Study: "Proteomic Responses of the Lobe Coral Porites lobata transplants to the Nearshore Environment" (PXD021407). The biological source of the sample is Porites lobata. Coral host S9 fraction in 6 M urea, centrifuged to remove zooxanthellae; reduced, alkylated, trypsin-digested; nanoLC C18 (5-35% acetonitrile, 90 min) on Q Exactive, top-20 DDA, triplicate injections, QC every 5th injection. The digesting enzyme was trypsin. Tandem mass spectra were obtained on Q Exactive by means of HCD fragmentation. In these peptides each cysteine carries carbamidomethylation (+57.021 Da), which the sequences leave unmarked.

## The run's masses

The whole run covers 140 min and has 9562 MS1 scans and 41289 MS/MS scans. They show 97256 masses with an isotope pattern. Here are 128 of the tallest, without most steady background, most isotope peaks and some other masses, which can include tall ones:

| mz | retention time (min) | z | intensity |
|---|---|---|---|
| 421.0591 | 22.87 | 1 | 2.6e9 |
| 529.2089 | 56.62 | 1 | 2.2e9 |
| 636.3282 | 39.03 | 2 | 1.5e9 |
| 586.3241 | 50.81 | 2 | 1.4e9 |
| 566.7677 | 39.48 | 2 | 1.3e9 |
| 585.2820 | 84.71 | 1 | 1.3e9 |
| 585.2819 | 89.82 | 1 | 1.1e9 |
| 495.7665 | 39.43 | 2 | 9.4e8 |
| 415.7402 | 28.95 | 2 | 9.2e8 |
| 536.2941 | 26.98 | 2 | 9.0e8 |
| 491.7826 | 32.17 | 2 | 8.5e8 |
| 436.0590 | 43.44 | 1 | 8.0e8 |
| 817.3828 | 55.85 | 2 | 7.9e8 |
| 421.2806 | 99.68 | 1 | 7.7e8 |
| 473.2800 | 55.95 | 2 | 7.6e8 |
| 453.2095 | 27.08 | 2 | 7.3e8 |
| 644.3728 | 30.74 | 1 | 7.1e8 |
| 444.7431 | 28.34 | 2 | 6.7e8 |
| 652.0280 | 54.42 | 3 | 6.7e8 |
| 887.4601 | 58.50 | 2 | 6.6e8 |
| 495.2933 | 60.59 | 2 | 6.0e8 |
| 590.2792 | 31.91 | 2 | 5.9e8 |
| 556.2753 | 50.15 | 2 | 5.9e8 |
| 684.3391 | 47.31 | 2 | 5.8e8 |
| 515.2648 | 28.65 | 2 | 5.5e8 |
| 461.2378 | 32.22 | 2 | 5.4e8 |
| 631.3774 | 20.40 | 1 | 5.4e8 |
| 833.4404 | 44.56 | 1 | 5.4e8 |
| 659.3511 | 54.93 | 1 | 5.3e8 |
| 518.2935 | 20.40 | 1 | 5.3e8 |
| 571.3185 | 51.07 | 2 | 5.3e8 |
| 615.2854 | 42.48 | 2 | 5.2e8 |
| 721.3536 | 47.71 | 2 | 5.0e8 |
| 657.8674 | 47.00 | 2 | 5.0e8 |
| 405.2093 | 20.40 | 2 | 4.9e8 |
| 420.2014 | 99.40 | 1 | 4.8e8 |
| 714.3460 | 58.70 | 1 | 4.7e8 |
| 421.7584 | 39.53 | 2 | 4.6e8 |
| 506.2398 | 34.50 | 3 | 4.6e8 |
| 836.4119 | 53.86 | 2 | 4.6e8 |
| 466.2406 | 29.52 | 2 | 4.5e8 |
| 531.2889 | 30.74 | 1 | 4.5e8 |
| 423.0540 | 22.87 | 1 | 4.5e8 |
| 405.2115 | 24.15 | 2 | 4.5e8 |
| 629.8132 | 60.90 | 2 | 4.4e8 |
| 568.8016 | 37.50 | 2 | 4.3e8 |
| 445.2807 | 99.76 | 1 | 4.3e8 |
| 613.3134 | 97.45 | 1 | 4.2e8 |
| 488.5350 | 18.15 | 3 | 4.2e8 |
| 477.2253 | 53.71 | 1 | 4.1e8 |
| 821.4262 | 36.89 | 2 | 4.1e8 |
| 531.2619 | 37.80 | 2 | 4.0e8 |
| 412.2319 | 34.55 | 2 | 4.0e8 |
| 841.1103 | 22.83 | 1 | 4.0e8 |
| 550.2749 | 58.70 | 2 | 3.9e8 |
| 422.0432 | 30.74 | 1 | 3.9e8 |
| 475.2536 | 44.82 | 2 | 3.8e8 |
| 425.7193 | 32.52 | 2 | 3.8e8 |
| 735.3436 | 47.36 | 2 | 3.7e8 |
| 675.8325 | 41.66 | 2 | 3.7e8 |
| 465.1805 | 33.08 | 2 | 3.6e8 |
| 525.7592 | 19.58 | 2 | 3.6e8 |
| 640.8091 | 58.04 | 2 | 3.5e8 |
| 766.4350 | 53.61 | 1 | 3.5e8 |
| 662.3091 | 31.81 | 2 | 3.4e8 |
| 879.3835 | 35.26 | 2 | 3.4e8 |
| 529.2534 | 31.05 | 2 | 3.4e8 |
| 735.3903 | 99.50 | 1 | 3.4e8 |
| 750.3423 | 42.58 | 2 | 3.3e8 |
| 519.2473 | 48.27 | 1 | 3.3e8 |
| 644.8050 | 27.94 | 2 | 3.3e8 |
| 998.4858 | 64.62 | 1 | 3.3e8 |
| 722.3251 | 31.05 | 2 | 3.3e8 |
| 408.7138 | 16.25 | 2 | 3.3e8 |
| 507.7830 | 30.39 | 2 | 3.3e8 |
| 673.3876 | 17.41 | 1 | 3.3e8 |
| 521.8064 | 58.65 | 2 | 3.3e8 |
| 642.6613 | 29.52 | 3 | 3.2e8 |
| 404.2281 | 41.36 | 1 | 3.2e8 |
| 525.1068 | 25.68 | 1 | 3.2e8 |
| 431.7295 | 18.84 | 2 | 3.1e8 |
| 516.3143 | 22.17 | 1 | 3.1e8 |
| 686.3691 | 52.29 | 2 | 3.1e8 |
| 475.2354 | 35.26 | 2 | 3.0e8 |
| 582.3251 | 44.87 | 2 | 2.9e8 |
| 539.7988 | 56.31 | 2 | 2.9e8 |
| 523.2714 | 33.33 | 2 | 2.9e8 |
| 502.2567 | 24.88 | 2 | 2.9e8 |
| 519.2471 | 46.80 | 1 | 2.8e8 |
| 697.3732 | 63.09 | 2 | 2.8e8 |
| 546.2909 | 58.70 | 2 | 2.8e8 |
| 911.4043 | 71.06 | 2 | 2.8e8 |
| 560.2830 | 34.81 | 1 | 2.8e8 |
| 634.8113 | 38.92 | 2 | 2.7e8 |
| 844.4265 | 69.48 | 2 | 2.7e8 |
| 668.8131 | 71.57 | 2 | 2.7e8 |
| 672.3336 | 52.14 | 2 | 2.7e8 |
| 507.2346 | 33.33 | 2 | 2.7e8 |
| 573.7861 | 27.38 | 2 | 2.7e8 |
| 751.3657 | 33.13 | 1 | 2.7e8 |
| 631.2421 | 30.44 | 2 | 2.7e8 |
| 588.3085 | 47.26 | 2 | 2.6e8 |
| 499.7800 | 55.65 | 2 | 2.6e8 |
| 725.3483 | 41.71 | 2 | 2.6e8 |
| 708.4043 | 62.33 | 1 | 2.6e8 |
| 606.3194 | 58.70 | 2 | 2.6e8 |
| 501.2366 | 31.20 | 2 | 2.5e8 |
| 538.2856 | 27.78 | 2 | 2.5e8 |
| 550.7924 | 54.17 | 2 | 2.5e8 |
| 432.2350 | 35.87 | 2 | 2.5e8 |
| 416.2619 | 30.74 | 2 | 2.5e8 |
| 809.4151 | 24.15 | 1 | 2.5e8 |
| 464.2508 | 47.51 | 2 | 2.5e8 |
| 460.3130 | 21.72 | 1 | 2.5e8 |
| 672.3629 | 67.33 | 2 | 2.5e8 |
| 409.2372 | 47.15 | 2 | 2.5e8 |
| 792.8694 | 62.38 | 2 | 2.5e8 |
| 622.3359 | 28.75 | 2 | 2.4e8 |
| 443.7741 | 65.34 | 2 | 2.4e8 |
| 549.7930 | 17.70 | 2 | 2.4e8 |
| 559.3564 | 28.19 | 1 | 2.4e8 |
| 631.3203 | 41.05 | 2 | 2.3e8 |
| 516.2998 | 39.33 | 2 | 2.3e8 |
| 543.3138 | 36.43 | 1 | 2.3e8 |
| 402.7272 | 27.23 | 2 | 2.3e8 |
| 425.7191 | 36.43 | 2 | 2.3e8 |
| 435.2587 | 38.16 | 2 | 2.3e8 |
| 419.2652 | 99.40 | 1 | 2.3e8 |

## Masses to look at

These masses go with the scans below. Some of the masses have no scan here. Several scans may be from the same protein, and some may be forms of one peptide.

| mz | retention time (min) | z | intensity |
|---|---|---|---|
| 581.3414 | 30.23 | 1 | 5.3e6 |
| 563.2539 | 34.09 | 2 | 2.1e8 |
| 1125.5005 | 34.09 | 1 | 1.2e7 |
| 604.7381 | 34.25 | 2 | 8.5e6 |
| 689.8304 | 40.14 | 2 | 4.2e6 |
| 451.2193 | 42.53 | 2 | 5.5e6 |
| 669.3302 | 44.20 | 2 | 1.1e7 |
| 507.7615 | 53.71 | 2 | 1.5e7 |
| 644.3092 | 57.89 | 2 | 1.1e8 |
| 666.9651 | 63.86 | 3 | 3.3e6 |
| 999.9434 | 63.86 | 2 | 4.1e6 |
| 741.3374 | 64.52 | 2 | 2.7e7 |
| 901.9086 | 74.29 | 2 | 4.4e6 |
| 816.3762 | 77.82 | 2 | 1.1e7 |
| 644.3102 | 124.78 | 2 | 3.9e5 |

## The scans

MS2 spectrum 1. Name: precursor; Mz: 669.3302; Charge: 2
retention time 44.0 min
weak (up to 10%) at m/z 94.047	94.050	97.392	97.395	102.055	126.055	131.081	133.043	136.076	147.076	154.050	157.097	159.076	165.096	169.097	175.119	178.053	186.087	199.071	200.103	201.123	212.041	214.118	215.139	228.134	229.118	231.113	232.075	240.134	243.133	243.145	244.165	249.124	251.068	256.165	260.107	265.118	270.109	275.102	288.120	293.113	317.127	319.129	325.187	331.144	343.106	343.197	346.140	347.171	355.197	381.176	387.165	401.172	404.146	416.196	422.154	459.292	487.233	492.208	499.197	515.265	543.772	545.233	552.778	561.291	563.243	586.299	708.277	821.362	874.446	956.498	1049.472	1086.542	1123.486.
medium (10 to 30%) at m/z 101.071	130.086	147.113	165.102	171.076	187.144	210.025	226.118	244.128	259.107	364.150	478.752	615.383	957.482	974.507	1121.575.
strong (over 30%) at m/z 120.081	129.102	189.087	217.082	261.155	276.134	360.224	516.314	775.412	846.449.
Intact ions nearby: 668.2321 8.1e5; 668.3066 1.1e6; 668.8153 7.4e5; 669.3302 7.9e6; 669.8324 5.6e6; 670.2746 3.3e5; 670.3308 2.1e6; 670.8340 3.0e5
Peptide: SEFQACVGVVNK, probability 99%
Source protein: Uncharacterized protein (PLOB_00033580, A0ABN8NZN7)
Peak labels: 101.07 is Imm-Q, 102.06 is Imm-E, 120.08 is Imm-F, 129.10 is y1-H2O+, 130.09 is y1-NH3+, 133.04 is Imm-C(cam), 147.11 is y1+, 157.10 is int VG, 189.09 is a2+, 199.07 is b2-H2O+, 200.10 is int QA, 214.12 is int VN, 217.08 is b2+, 232.08 is int AC, 243.15 is y2-H2O+, 244.13 is y2-NH3+, 256.17 is int VGV, 260.11 is int CV, 261.16 is y2+, 276.13 is int FQ, 317.13 is int CVG, 331.14 is int ACV, 343.20 is y3-NH3+, 346.14 is b3-H2O+, 347.17 is int FQA, 360.22 is y3+, 364.15 is b3+, 416.20 is int CVGV, 459.29 is y4+, 492.21 is b4+, 516.31 is y5+, 545.23 is b5-H2O+, 552.78 is y10-NH3++, 561.29 is y10++, 563.24 is b5+, 615.38 is y6+, 775.41 is y7+, 846.45 is y8+, 957.48 is y9-NH3+, 974.51 is y9+, 1121.58 is y10+

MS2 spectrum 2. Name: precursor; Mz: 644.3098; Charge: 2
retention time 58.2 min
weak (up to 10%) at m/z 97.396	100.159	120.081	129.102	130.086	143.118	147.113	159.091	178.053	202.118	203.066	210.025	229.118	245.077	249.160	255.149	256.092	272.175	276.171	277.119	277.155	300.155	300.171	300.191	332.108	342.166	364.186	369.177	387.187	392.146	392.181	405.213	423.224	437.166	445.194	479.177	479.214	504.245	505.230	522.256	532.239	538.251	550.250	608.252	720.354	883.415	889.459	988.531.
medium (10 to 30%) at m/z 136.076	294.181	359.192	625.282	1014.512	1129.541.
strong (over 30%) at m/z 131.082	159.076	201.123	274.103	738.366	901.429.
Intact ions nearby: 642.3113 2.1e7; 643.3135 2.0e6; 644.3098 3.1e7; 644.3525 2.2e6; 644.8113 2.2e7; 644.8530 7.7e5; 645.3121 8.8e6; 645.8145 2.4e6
Peptide: SADIYLSDEFK, probability 99%
Source protein: Uncharacterized protein (PLOB_00033580, A0ABN8NZN7)
Peak labels: 120.08 is Imm-F, 129.10 is y1-H2O+, 130.09 is y1-NH3+, 131.08 is a2+, 136.08 is Imm-Y, 147.11 is y1+, 159.08 is b2+, 201.12 is int LS, 203.07 is int SD, 229.12 is int DI, 245.08 is int DE, 256.09 is b3-H2O+, 274.10 is b3+, 276.17 is y2-H2O+, 277.12 is int EF, 277.16 is y2-NH3+, 294.18 is y2+, 300.16 is int ADI, 332.11 is int SDE, 359.19 is a4+, 364.19 is int YLS, 369.18 is b4-H2O+, 387.19 is b4+, 392.15 is int DEF, 392.18 is int DIY, 405.21 is y3-H2O+, 423.22 is y3+, 445.19 is int LSDE, 479.18 is int SDEF, 479.21 is int YLSD, 522.26 is a5+, 532.24 is b5-H2O+, 538.25 is y4+, 550.25 is b5+, 608.25 is y5-NH3+, 625.28 is y5+, 720.35 is y6-H2O+, 738.37 is y6+, 883.42 is y7-H2O+, 901.43 is y7+, 1014.51 is y8+, 1129.54 is y9+

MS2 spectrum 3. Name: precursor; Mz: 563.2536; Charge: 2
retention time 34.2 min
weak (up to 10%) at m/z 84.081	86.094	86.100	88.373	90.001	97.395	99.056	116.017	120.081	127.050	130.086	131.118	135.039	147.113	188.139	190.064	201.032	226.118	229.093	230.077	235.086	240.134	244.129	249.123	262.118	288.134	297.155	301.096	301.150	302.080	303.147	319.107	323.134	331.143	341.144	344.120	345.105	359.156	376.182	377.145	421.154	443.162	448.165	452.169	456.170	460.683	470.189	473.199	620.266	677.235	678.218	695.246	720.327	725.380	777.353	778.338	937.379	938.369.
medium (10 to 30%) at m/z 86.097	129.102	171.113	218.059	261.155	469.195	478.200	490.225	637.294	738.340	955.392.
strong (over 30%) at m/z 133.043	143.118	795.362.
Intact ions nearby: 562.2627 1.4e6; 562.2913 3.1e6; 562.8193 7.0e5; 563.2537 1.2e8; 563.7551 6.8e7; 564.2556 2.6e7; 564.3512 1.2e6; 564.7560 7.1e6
Peptide: GLCGTFNDNK, probability 99%
Source protein: Uncharacterized protein (PLOB_00033580, A0ABN8NZN7)
Peak labels: 84.08 is Imm-K-NH3, 86.10 is Imm-L/I, 120.08 is Imm-F, 129.10 is y1-H2O+, 130.09 is y1-NH3+, 133.04 is Imm-C(cam), 143.12 is a2+, 147.11 is y1+, 171.11 is b2+, 190.06 is int CG-CO, 218.06 is int CG, 230.08 is int ND, 244.13 is y2-NH3+, 249.12 is int TF, 261.16 is y2+, 262.12 is int FN, 301.10 is int CGT-H2O, 303.15 is a3+, 319.11 is int CGT, 331.14 is b3+, 344.12 is int NDN, 359.16 is y3-NH3+, 376.18 is y3+, 377.15 is int FND, 469.20 is y8-H2O++, 473.20 is y4-NH3+, 478.20 is y8++, 490.23 is y4+, 620.27 is y5-NH3+, 637.29 is y5+, 720.33 is y6-H2O+, 738.34 is y6+, 777.35 is y7-H2O+, 778.34 is y7-NH3+, 795.36 is y7+, 937.38 is y8-H2O+, 938.37 is y8-NH3+, 955.39 is y8+

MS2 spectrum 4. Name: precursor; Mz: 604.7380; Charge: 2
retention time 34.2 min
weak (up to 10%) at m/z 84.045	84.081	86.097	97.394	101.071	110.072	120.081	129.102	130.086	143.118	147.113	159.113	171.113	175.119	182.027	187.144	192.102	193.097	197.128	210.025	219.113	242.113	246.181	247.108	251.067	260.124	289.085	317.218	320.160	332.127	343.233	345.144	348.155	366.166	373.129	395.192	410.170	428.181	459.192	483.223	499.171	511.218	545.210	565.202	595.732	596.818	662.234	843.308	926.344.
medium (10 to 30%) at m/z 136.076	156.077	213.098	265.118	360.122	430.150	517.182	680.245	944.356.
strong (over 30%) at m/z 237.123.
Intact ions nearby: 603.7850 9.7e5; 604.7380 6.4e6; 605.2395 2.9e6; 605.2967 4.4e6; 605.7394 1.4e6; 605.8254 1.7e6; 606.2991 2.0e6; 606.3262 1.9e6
Peptide: TYTYYSGCGH, probability 99%
Source protein: Uncharacterized protein (PLOB_00033580, A0ABN8NZN7)
Peak labels: 110.07 is Imm-H, 136.08 is Imm-Y, 156.08 is y1+, 213.10 is y2+, 237.12 is a2+, 247.11 is b2-H2O+, 265.12 is b2+, 348.16 is b3-H2O+, 366.17 is b3+, 373.13 is y3+, 410.17 is int YTY-H2O, 428.18 is int YTY, 430.15 is y4+, 499.17 is y5-H2O+, 511.22 is b4-H2O+, 517.18 is y5+, 545.21 is y9-H2O++, 595.73 is p-H2O++, 662.23 is y6-H2O+, 680.25 is y6+, 843.31 is y7+, 926.34 is y8-H2O+, 944.36 is y8+

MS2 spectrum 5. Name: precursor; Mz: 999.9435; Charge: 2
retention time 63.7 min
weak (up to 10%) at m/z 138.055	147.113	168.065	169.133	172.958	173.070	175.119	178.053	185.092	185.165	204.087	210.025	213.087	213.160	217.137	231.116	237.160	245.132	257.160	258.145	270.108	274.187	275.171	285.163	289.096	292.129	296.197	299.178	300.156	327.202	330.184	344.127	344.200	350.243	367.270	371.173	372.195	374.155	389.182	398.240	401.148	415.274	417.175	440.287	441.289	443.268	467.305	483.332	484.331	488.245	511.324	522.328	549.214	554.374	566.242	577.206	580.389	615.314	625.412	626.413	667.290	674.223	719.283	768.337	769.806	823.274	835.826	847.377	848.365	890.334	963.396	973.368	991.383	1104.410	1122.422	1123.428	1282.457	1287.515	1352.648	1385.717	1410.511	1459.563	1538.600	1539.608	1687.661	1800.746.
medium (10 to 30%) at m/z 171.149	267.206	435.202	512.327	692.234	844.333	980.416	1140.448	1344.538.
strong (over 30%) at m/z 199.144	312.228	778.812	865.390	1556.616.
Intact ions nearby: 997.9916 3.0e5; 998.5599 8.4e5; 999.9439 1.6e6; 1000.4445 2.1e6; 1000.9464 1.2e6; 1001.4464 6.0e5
Peptide: VVIMPDGFCDPTTMCQK, probability 99%
Source protein: Uncharacterized protein (PLOB_00033580, A0ABN8NZN7)
Peak labels: 147.11 is y1+, 171.15 is a2+, 185.09 is int PD-CO, 185.17 is int VI-CO, 199.14 is b2+, 213.09 is int PD, 213.16 is int VI, 217.14 is int IM-CO, 245.13 is int IM, 257.16 is y2-H2O+, 258.15 is y2-NH3+, 270.11 is int PDG, 275.17 is y2+, 289.10 is int CQ, 300.16 is int PTT, 312.23 is b3+, 344.13 is int MPD, 344.20 is int VIM, 401.15 is int MPDG, 415.27 is a4+, 417.18 is int PDGF, 435.20 is y3+, 443.27 is b4+, 549.21 is y4-NH3+, 566.24 is y4+, 577.21 is int PDGFC, 667.29 is y5+, 692.23 is int PDGFCD, 719.28 is int PTTMCQ, 768.34 is y6+, 769.81 is y13-H2O++, 778.81 is y13++, 835.83 is y14-NH3++, 844.33 is y14++, 847.38 is y7-H2O+, 848.37 is y7-NH3+, 865.39 is y7+, 963.40 is y8-NH3+, 980.42 is y8+, 1123.43 is y9-NH3+, 1140.45 is y9+, 1287.52 is y10+, 1344.54 is y11+, 1459.56 is y12+, 1538.60 is y13-H2O+, 1539.61 is y13-H2O+ isotope, 1556.62 is y13+, 1687.66 is y14+, 1800.75 is y15+

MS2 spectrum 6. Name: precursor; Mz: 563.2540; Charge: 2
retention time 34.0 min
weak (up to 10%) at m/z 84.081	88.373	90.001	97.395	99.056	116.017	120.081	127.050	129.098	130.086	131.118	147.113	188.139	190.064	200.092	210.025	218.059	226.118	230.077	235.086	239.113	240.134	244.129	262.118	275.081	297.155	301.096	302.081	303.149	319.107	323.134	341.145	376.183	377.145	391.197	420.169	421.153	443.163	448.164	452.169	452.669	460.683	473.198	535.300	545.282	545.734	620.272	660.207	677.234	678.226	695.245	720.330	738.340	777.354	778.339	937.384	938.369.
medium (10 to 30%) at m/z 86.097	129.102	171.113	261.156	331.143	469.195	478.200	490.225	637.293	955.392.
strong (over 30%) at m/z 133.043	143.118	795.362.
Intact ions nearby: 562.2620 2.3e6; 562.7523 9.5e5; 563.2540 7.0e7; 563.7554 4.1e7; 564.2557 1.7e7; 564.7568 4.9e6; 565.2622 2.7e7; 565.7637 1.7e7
The same precursor as scan 3 and at about the same time. Shared peaks include scan 3's y2+, y3+, y4+, y5+, y6+, y7+, y8+ and y8++.
Peptide: GLCGTFNDNK, probability 99%
Source protein: Uncharacterized protein (PLOB_00033580, A0ABN8NZN7)
Peak labels: 84.08 is Imm-K-NH3, 86.10 is Imm-L/I, 120.08 is Imm-F, 129.10 is y1-H2O+, 130.09 is y1-NH3+, 133.04 is Imm-C(cam), 143.12 is a2+, 147.11 is y1+, 171.11 is b2+, 190.06 is int CG-CO, 218.06 is int CG, 230.08 is int ND, 244.13 is y2-NH3+, 261.16 is y2+, 262.12 is int FN, 301.10 is int CGT-H2O, 303.15 is a3+, 319.11 is int CGT, 331.14 is b3+, 376.18 is y3+, 377.15 is int FND, 469.20 is y8-H2O++, 473.20 is y4-NH3+, 478.20 is y8++, 490.23 is y4+, 620.27 is y5-NH3+, 637.29 is y5+, 720.33 is y6-H2O+, 738.34 is y6+, 777.35 is y7-H2O+, 778.34 is y7-NH3+, 795.36 is y7+, 937.38 is y8-H2O+, 938.37 is y8-NH3+, 955.39 is y8+

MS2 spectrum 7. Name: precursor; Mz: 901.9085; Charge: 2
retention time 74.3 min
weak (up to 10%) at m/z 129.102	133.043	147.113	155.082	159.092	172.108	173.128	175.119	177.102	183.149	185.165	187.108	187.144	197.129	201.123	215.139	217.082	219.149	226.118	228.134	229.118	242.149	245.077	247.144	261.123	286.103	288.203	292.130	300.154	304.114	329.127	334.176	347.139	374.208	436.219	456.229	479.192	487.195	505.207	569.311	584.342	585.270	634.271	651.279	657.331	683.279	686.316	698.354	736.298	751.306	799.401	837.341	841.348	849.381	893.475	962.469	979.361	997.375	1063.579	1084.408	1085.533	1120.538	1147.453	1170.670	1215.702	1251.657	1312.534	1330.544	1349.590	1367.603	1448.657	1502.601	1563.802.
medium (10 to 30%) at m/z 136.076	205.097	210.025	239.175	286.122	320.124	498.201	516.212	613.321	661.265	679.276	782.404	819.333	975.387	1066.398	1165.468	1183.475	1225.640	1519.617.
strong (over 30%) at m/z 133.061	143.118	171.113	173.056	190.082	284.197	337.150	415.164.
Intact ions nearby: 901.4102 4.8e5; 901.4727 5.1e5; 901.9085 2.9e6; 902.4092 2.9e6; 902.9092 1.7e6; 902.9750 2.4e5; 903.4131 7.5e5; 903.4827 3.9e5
Peptide: AVIPGMETYGTCSVFGN, probability 99%
Source protein: Uncharacterized protein (PLOB_00033580, A0ABN8NZN7)
Peak labels: 133.04 is Imm-C(cam), 133.06 is y1+, 136.08 is Imm-Y, 143.12 is a2+, 155.08 is int PG, 171.11 is b2+, 173.06 is y2-NH3+, 177.10 is int FG-CO, 187.11 is int SV, 190.08 is y2+, 205.10 is int FG, 219.15 is int VF-CO, 247.14 is int VF, 284.20 is b3+, 286.12 is int PGM, 320.12 is y3-NH3+, 329.13 is int CSV-H2O, 334.18 is int SVF, 337.15 is y3+, 347.14 is int CSV, 415.16 is int PGME, 436.22 is y4+, 516.21 is int PGMET, 569.31 is b6+, 679.28 is int PGMETY, 683.28 is y6+, 698.35 is b7+, 799.40 is b8+, 841.35 is y8+, 962.47 is b9+, 1120.54 is b11+, 1349.59 is b13-H2O+, 1367.60 is b13+, 1448.66 is b14-H2O+, 1502.60 is y14-NH3+, 1519.62 is y14+

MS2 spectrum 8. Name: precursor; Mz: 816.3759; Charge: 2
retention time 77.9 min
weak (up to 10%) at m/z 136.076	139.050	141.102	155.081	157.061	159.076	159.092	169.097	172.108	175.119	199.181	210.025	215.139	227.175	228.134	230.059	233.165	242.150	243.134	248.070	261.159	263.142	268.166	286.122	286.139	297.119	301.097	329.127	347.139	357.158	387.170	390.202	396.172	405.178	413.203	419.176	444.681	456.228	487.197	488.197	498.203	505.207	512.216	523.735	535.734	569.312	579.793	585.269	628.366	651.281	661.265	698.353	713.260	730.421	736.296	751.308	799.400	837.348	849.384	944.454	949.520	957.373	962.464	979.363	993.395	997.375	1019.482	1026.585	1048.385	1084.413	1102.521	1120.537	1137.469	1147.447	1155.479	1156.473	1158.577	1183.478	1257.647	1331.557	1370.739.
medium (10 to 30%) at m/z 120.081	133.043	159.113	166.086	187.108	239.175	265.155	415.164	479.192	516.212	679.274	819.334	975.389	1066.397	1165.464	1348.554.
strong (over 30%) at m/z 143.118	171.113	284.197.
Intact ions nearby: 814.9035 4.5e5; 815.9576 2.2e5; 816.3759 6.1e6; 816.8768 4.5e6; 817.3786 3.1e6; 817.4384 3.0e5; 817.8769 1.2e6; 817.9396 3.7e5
Relative to scan 7, this peptide measures about 171.07 Da lighter. Recurring here: scan 7's b2+, b3+, b6+, b7+, b8+, b9+ and b11+. Moved by the same mass: scan 7's y3+ to 166.09 (y1+ here), y4+ to 265.16 (y2+ here), y6+ to 512.22 (y4+ here), y14+ to 1348.55 (y12+ here).
Peptide: AVIPGMETYGTCSVF, probability 99%
Source protein: Uncharacterized protein (PLOB_00033580, A0ABN8NZN7)
Peak labels: 120.08 is Imm-F, 133.04 is Imm-C(cam), 136.08 is Imm-Y, 143.12 is a2+, 166.09 is y1+, 171.11 is b2+, 265.16 is y2+, 268.17 is int IPG, 284.20 is b3+, 286.12 is int PGM, 329.13 is int CSV-H2O, 347.14 is int CSV, 415.16 is int PGME, 512.22 is y4+, 516.21 is int PGMET, 569.31 is b6+, 679.27 is int PGMETY, 698.35 is b7+, 799.40 is b8+, 944.45 is b9-H2O+, 962.46 is b9+, 1019.48 is b10+, 1102.52 is b11-H2O+, 1120.54 is b11+, 1348.55 is y12+

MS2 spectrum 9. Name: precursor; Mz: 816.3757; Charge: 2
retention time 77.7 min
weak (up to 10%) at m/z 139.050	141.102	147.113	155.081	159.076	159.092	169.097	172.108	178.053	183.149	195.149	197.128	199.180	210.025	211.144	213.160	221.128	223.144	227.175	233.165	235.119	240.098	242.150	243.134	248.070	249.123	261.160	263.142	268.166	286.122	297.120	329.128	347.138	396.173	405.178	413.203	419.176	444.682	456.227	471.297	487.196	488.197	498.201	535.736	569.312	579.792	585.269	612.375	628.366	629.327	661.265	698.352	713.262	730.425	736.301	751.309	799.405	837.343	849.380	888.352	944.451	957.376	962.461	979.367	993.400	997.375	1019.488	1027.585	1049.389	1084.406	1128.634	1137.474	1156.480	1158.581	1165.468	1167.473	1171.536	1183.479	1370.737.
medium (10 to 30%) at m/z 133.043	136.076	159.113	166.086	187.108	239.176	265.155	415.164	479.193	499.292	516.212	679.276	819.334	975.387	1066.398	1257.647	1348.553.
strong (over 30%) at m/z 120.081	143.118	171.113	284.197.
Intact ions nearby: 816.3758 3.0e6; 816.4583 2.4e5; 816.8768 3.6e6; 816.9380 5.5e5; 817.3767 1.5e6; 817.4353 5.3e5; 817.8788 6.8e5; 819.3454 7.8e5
Same precursor as scan 8 and at about the same time. The peaks in common include scan 8's b6+, b7+, b8+, b9+, b10+, y1+, y2+ and y12+.
Peptide: AVIPGMETYGTCSVF, probability 99%
Source protein: Uncharacterized protein (PLOB_00033580, A0ABN8NZN7)
Peak labels: 120.08 is Imm-F, 133.04 is Imm-C(cam), 136.08 is Imm-Y, 143.12 is a2+, 166.09 is y1+, 171.11 is b2+, 265.16 is y2+, 268.17 is int IPG, 284.20 is b3+, 286.12 is int PGM, 329.13 is int CSV-H2O, 347.14 is int CSV, 415.16 is int PGME, 516.21 is int PGMET, 569.31 is b6+, 679.28 is int PGMETY, 698.35 is b7+, 799.41 is b8+, 944.45 is b9-H2O+, 962.46 is b9+, 1019.49 is b10+, 1348.55 is y12+

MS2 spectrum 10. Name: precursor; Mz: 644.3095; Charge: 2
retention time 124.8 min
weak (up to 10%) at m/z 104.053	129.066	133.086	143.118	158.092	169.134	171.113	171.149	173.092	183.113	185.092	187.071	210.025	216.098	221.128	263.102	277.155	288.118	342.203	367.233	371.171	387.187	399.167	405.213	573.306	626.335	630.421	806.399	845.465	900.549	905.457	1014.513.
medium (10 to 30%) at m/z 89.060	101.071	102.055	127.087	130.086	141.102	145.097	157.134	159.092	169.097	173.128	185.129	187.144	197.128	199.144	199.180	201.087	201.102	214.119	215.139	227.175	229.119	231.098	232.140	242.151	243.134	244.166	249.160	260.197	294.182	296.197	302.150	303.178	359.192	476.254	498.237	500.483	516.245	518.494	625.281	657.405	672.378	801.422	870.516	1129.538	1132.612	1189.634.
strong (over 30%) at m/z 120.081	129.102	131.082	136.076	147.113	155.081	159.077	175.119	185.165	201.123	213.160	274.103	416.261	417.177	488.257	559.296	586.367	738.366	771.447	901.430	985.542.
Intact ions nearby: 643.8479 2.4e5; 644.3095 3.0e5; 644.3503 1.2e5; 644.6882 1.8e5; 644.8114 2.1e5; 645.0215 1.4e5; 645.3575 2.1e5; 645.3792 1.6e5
The same precursor as scan 2, but 67 min later. Recurring here: that scan's b4+, y1+, y2+, y5+, y6+, y7+, y8+ and y9+.
Peptide: SADIYLSDEFK, probability 99%
Source protein: Uncharacterized protein (PLOB_00033580, A0ABN8NZN7)
Peak labels: 102.06 is Imm-E, 120.08 is Imm-F, 129.10 is y1-H2O+, 130.09 is y1-NH3+, 131.08 is a2+, 136.08 is Imm-Y, 147.11 is y1+, 159.08 is b2+, 274.10 is b3+, 277.16 is y2-NH3+, 294.18 is y2+, 359.19 is a4+, 387.19 is b4+, 405.21 is y3-H2O+, 625.28 is y5+, 738.37 is y6+, 901.43 is y7+, 1014.51 is y8+, 1129.54 is y9+

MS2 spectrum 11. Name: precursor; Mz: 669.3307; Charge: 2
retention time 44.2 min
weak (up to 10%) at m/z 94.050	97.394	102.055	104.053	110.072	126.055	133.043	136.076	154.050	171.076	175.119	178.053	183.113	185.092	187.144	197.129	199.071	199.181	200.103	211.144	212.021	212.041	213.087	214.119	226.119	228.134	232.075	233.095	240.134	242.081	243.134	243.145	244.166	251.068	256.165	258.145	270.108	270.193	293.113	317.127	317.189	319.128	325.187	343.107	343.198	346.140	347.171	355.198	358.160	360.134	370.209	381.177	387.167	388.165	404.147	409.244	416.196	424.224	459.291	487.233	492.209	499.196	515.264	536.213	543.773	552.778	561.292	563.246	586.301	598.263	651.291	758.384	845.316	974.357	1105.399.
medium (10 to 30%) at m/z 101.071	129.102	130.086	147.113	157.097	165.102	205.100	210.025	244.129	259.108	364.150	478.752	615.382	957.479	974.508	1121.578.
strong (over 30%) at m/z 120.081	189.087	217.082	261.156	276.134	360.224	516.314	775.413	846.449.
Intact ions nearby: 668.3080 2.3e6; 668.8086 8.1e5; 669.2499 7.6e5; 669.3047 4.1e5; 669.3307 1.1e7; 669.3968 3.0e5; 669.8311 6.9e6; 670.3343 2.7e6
Same precursor as scan 1 and at about the same time. Shared peaks include scan 1's y4+, y5+, y6+, y7+, y8+, y9+, y10+ and y10++.
Peptide: SEFQACVGVVNK, probability 99%
Source protein: Uncharacterized protein (PLOB_00033580, A0ABN8NZN7)
Peak labels: 101.07 is Imm-Q, 102.06 is Imm-E, 120.08 is Imm-F, 129.10 is y1-H2O+, 130.09 is y1-NH3+, 133.04 is Imm-C(cam), 147.11 is y1+, 157.10 is int VG, 189.09 is a2+, 199.07 is b2-H2O+, 200.10 is int QA, 214.12 is int VN, 217.08 is b2+, 232.08 is int AC, 243.15 is y2-H2O+, 244.13 is y2-NH3+, 256.17 is int VGV, 261.16 is y2+, 276.13 is int FQ, 317.13 is int CVG, 343.20 is y3-NH3+, 346.14 is b3-H2O+, 347.17 is int FQA, 360.13 is int QAC, 360.22 is y3+, 364.15 is b3+, 370.21 is int GVVN, 388.17 is int ACVG, 416.20 is int CVGV, 459.29 is y4+, 492.21 is b4+, 516.31 is y5+, 552.78 is y10-NH3++, 561.29 is y10++, 563.25 is b5+, 615.38 is y6+, 758.38 is y7-NH3+, 775.41 is y7+, 846.45 is y8+, 957.48 is y9-NH3+, 974.51 is y9+, 1121.58 is y10+

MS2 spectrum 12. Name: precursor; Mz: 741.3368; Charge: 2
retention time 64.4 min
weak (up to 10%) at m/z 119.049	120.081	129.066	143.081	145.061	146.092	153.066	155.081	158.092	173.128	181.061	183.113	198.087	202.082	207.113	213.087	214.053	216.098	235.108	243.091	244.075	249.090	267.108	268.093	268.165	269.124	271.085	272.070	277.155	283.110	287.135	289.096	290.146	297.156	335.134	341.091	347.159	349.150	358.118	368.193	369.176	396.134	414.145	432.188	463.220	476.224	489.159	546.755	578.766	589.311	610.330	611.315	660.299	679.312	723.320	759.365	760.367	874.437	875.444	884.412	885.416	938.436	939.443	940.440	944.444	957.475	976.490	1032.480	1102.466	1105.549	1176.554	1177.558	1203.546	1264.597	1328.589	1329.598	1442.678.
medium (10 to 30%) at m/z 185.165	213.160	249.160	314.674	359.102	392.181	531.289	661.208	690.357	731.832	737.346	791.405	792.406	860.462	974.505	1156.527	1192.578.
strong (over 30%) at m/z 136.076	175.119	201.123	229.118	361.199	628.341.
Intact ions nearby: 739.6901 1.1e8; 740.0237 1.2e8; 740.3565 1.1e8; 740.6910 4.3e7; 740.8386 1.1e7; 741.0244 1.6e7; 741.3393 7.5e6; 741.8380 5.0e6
Peptide: QCSMNGITLDWR with an M+1 precursor, probability 99%
Source protein: Uncharacterized protein (PLOB_00033580, A0ABN8NZN7)
Peak labels: 158.09 is y1-NH3+, 175.12 is y1+, 271.09 is b2-H2O+, 272.07 is b2-NH3+, 289.10 is b2+, 358.12 is b3-H2O+, 359.10 is b3-NH3+, 361.20 is y2+, 476.22 is y3+, 489.16 is b4-H2O+, 589.31 is y4+, 661.21 is b6-NH3+, 690.36 is y5+, 731.83 is p-H2O++, 860.46 is y7+, 957.48 is y8-NH3+, 974.51 is y8+, 1102.47 is b10-H2O+, 1105.55 is y9+, 1192.58 is y10+

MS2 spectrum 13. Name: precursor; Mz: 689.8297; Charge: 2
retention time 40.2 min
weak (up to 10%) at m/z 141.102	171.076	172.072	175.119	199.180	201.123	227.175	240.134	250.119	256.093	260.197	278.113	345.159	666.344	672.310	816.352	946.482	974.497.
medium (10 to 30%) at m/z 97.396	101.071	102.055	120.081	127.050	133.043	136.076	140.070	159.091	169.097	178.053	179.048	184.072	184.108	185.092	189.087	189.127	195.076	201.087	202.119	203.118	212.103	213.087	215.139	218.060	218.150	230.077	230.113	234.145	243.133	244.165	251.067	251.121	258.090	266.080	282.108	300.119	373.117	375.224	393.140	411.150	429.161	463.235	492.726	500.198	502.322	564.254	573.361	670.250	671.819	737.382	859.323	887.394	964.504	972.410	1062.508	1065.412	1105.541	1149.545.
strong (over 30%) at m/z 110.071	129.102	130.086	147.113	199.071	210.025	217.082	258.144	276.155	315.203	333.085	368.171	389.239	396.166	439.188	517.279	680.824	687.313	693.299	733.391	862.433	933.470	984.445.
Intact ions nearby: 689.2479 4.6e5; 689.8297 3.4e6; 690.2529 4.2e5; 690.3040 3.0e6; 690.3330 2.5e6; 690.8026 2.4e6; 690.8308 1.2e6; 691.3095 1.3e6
Peptide: QTSEAECAILEK, probability 99%
Source protein: Uncharacterized protein (PLOB_00033580, A0ABN8NZN7)
Peak labels: 101.07 is a1+, 102.06 is Imm-E, 129.10 is y1-H2O+, 130.09 is y1-NH3+, 133.04 is Imm-C(cam), 147.11 is y1+, 202.12 is a2+, 212.10 is b2-H2O+, 213.09 is b2-NH3+, 230.11 is b2+, 258.14 is y2-H2O+, 276.16 is y2+, 300.12 is b3-NH3+, 345.16 is int CAI, 389.24 is y3+, 429.16 is b4-NH3+, 500.20 is b5-NH3+, 502.32 is y4+, 573.36 is y5+, 680.82 is p-H2O++, 733.39 is y6+, 859.32 is b8-H2O+, 862.43 is y7+, 933.47 is y8+, 972.41 is b9-H2O+, 1062.51 is y9+, 1149.55 is y10+

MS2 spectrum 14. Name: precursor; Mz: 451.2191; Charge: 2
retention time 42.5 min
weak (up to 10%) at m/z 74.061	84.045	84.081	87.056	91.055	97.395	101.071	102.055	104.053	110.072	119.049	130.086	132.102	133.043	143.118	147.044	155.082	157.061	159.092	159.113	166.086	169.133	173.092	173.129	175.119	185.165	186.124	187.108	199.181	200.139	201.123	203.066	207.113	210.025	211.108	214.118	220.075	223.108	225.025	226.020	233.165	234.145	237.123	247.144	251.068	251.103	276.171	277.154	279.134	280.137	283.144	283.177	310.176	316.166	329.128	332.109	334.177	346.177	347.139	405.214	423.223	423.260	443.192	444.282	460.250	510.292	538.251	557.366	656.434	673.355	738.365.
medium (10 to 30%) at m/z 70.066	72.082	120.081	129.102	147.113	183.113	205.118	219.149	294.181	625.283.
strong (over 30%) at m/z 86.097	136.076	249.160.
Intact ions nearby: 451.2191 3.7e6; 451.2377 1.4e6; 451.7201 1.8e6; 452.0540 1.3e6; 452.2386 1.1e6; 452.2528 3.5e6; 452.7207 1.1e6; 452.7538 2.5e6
Against scan 10, this peptide measures about 386.18 Da lighter. Recurring here: that scan's y1+, y2+, y5+ and y6+.
Peptide: YLSDEFK, probability 99%
Source protein: Uncharacterized protein (PLOB_00033580, A0ABN8NZN7)
Peak labels: 84.05 is Imm-E-H2O, 84.08 is Imm-K-NH3, 86.10 is Imm-L/I, 102.06 is Imm-E, 120.08 is Imm-F, 129.10 is y1-H2O+, 130.09 is y1-NH3+, 136.08 is Imm-Y, 147.11 is y1+, 173.13 is int LS-CO, 183.11 is int LS-H2O, 201.12 is int LS, 203.07 is int SD, 249.16 is a2+, 276.17 is y2-H2O+, 277.15 is b2+, 294.18 is y2+, 332.11 is int SDE, 346.18 is b3-H2O+, 405.21 is y3-H2O+, 423.22 is y3+, 538.25 is y4+, 625.28 is y5+, 738.37 is y6+

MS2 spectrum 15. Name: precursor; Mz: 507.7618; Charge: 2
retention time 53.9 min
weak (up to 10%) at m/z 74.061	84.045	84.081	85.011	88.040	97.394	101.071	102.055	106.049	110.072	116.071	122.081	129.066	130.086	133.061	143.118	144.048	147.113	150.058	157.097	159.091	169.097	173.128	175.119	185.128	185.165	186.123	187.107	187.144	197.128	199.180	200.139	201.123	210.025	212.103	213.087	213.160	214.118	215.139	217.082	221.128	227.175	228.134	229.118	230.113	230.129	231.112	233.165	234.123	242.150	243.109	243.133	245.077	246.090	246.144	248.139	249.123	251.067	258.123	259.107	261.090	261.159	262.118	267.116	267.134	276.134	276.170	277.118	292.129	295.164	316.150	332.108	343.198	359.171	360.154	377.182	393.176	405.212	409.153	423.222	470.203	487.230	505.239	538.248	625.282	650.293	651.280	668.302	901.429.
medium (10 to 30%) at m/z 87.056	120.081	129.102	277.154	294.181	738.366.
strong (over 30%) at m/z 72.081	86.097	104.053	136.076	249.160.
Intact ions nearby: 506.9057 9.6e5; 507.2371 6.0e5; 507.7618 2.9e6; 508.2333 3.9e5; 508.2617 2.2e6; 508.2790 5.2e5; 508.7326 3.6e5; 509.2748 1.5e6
Against scan 14, this peptide measures about 113.09 Da heavier. Recurring here: scan 14's y1+, y2+, y3+, y4+, y5+ and y6+.
Peptide: IYLSDEFK, probability 98%
Source protein: Uncharacterized protein (PLOB_00033580, A0ABN8NZN7)
Peak labels: 84.05 is Imm-E-H2O, 84.08 is Imm-K-NH3, 86.10 is Imm-L/I, 88.04 is Imm-D, 102.06 is Imm-E, 120.08 is Imm-F, 129.10 is y1-H2O+, 130.09 is y1-NH3+, 136.08 is Imm-Y, 147.11 is y1+, 173.13 is int LS-CO, 201.12 is int LS, 217.08 is int DE-CO, 245.08 is int DE, 249.12 is int EF-CO, 249.16 is a2+, 259.11 is int EF-H2O, 276.17 is y2-H2O+, 277.12 is int EF, 277.15 is b2+, 294.18 is y2+, 316.15 is int LSD, 332.11 is int SDE, 405.21 is y3-H2O+, 423.22 is y3+, 538.25 is y4+, 625.28 is y5+, 738.37 is y6+, 901.43 is y7+

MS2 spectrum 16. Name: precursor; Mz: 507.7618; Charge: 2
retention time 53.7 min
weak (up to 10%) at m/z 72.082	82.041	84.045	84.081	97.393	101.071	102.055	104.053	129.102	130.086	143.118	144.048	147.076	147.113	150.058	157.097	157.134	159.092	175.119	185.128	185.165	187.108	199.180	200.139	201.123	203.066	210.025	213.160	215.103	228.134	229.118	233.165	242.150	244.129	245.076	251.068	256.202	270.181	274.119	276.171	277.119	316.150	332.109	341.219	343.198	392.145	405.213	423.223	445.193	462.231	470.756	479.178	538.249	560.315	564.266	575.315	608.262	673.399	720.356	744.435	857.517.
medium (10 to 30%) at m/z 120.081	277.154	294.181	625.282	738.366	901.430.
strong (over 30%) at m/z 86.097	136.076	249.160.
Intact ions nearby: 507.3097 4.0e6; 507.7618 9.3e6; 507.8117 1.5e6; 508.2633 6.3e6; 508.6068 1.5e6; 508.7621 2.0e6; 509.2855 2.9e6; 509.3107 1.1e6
The same precursor as scan 15 and at about the same time. Shared peaks include scan 15's b2+, y1+, y2+, y3+, y4+, y5+, y6+ and y7+.
Peptide: IYLSDEFK, probability 99%
Source protein: Uncharacterized protein (PLOB_00033580, A0ABN8NZN7)
Peak labels: 84.05 is Imm-E-H2O, 84.08 is Imm-K-NH3, 86.10 is Imm-L/I, 102.06 is Imm-E, 120.08 is Imm-F, 129.10 is y1-H2O+, 130.09 is y1-NH3+, 136.08 is Imm-Y, 147.11 is y1+, 201.12 is int LS, 203.07 is int SD, 245.08 is int DE, 249.16 is a2+, 276.17 is y2-H2O+, 277.12 is int EF, 277.15 is b2+, 294.18 is y2+, 316.15 is int LSD, 332.11 is int SDE, 392.15 is int DEF, 405.21 is y3-H2O+, 423.22 is y3+, 445.19 is int LSDE, 479.18 is int SDEF, 538.25 is y4+, 608.26 is y5-NH3+, 625.28 is y5+, 720.36 is y6-H2O+, 738.37 is y6+, 901.43 is y7+

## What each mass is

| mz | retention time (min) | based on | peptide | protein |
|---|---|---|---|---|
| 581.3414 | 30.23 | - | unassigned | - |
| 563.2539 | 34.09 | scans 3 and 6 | GLCGTFNDNK | Uncharacterized protein (A0ABN8NZN7) |
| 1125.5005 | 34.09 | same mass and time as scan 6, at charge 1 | GLCGTFNDNK | Uncharacterized protein (A0ABN8NZN7) |
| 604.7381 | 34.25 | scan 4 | TYTYYSGCGH | Uncharacterized protein (A0ABN8NZN7) |
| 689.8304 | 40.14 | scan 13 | QTSEAECAILEK | Uncharacterized protein (A0ABN8NZN7) |
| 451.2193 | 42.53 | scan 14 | YLSDEFK | Uncharacterized protein (A0ABN8NZN7) |
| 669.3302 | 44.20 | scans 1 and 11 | SEFQACVGVVNK | Uncharacterized protein (A0ABN8NZN7) |
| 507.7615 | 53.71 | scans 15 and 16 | IYLSDEFK | Uncharacterized protein (A0ABN8NZN7) |
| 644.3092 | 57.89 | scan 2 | SADIYLSDEFK | Uncharacterized protein (A0ABN8NZN7) |
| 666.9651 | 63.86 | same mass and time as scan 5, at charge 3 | VVIMPDGFCDPTTMCQK | Uncharacterized protein (A0ABN8NZN7) |
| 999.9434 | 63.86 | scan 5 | VVIMPDGFCDPTTMCQK | Uncharacterized protein (A0ABN8NZN7) |
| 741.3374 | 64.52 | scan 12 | QCSMNGITLDWR with an M+1 precursor | Uncharacterized protein (A0ABN8NZN7) |
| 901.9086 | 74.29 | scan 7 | AVIPGMETYGTCSVFGN | Uncharacterized protein (A0ABN8NZN7) |
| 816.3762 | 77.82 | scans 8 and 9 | AVIPGMETYGTCSVF | Uncharacterized protein (A0ABN8NZN7) |
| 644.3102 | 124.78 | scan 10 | SADIYLSDEFK | Uncharacterized protein (A0ABN8NZN7) |

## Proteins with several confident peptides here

- Scans 1, 2, 3, 4, 5, 6, 7, 8, 9, 10, 11, 12, 13, 14, 15 and 16: 11 peptides of Uncharacterized protein (PLOB_00033580, A0ABN8NZN7). These scans cover residues 148-164, 174-183, 200-216, 288-298, 303-312, 359-370, 387-398 and 402-413 of its 1965 residues.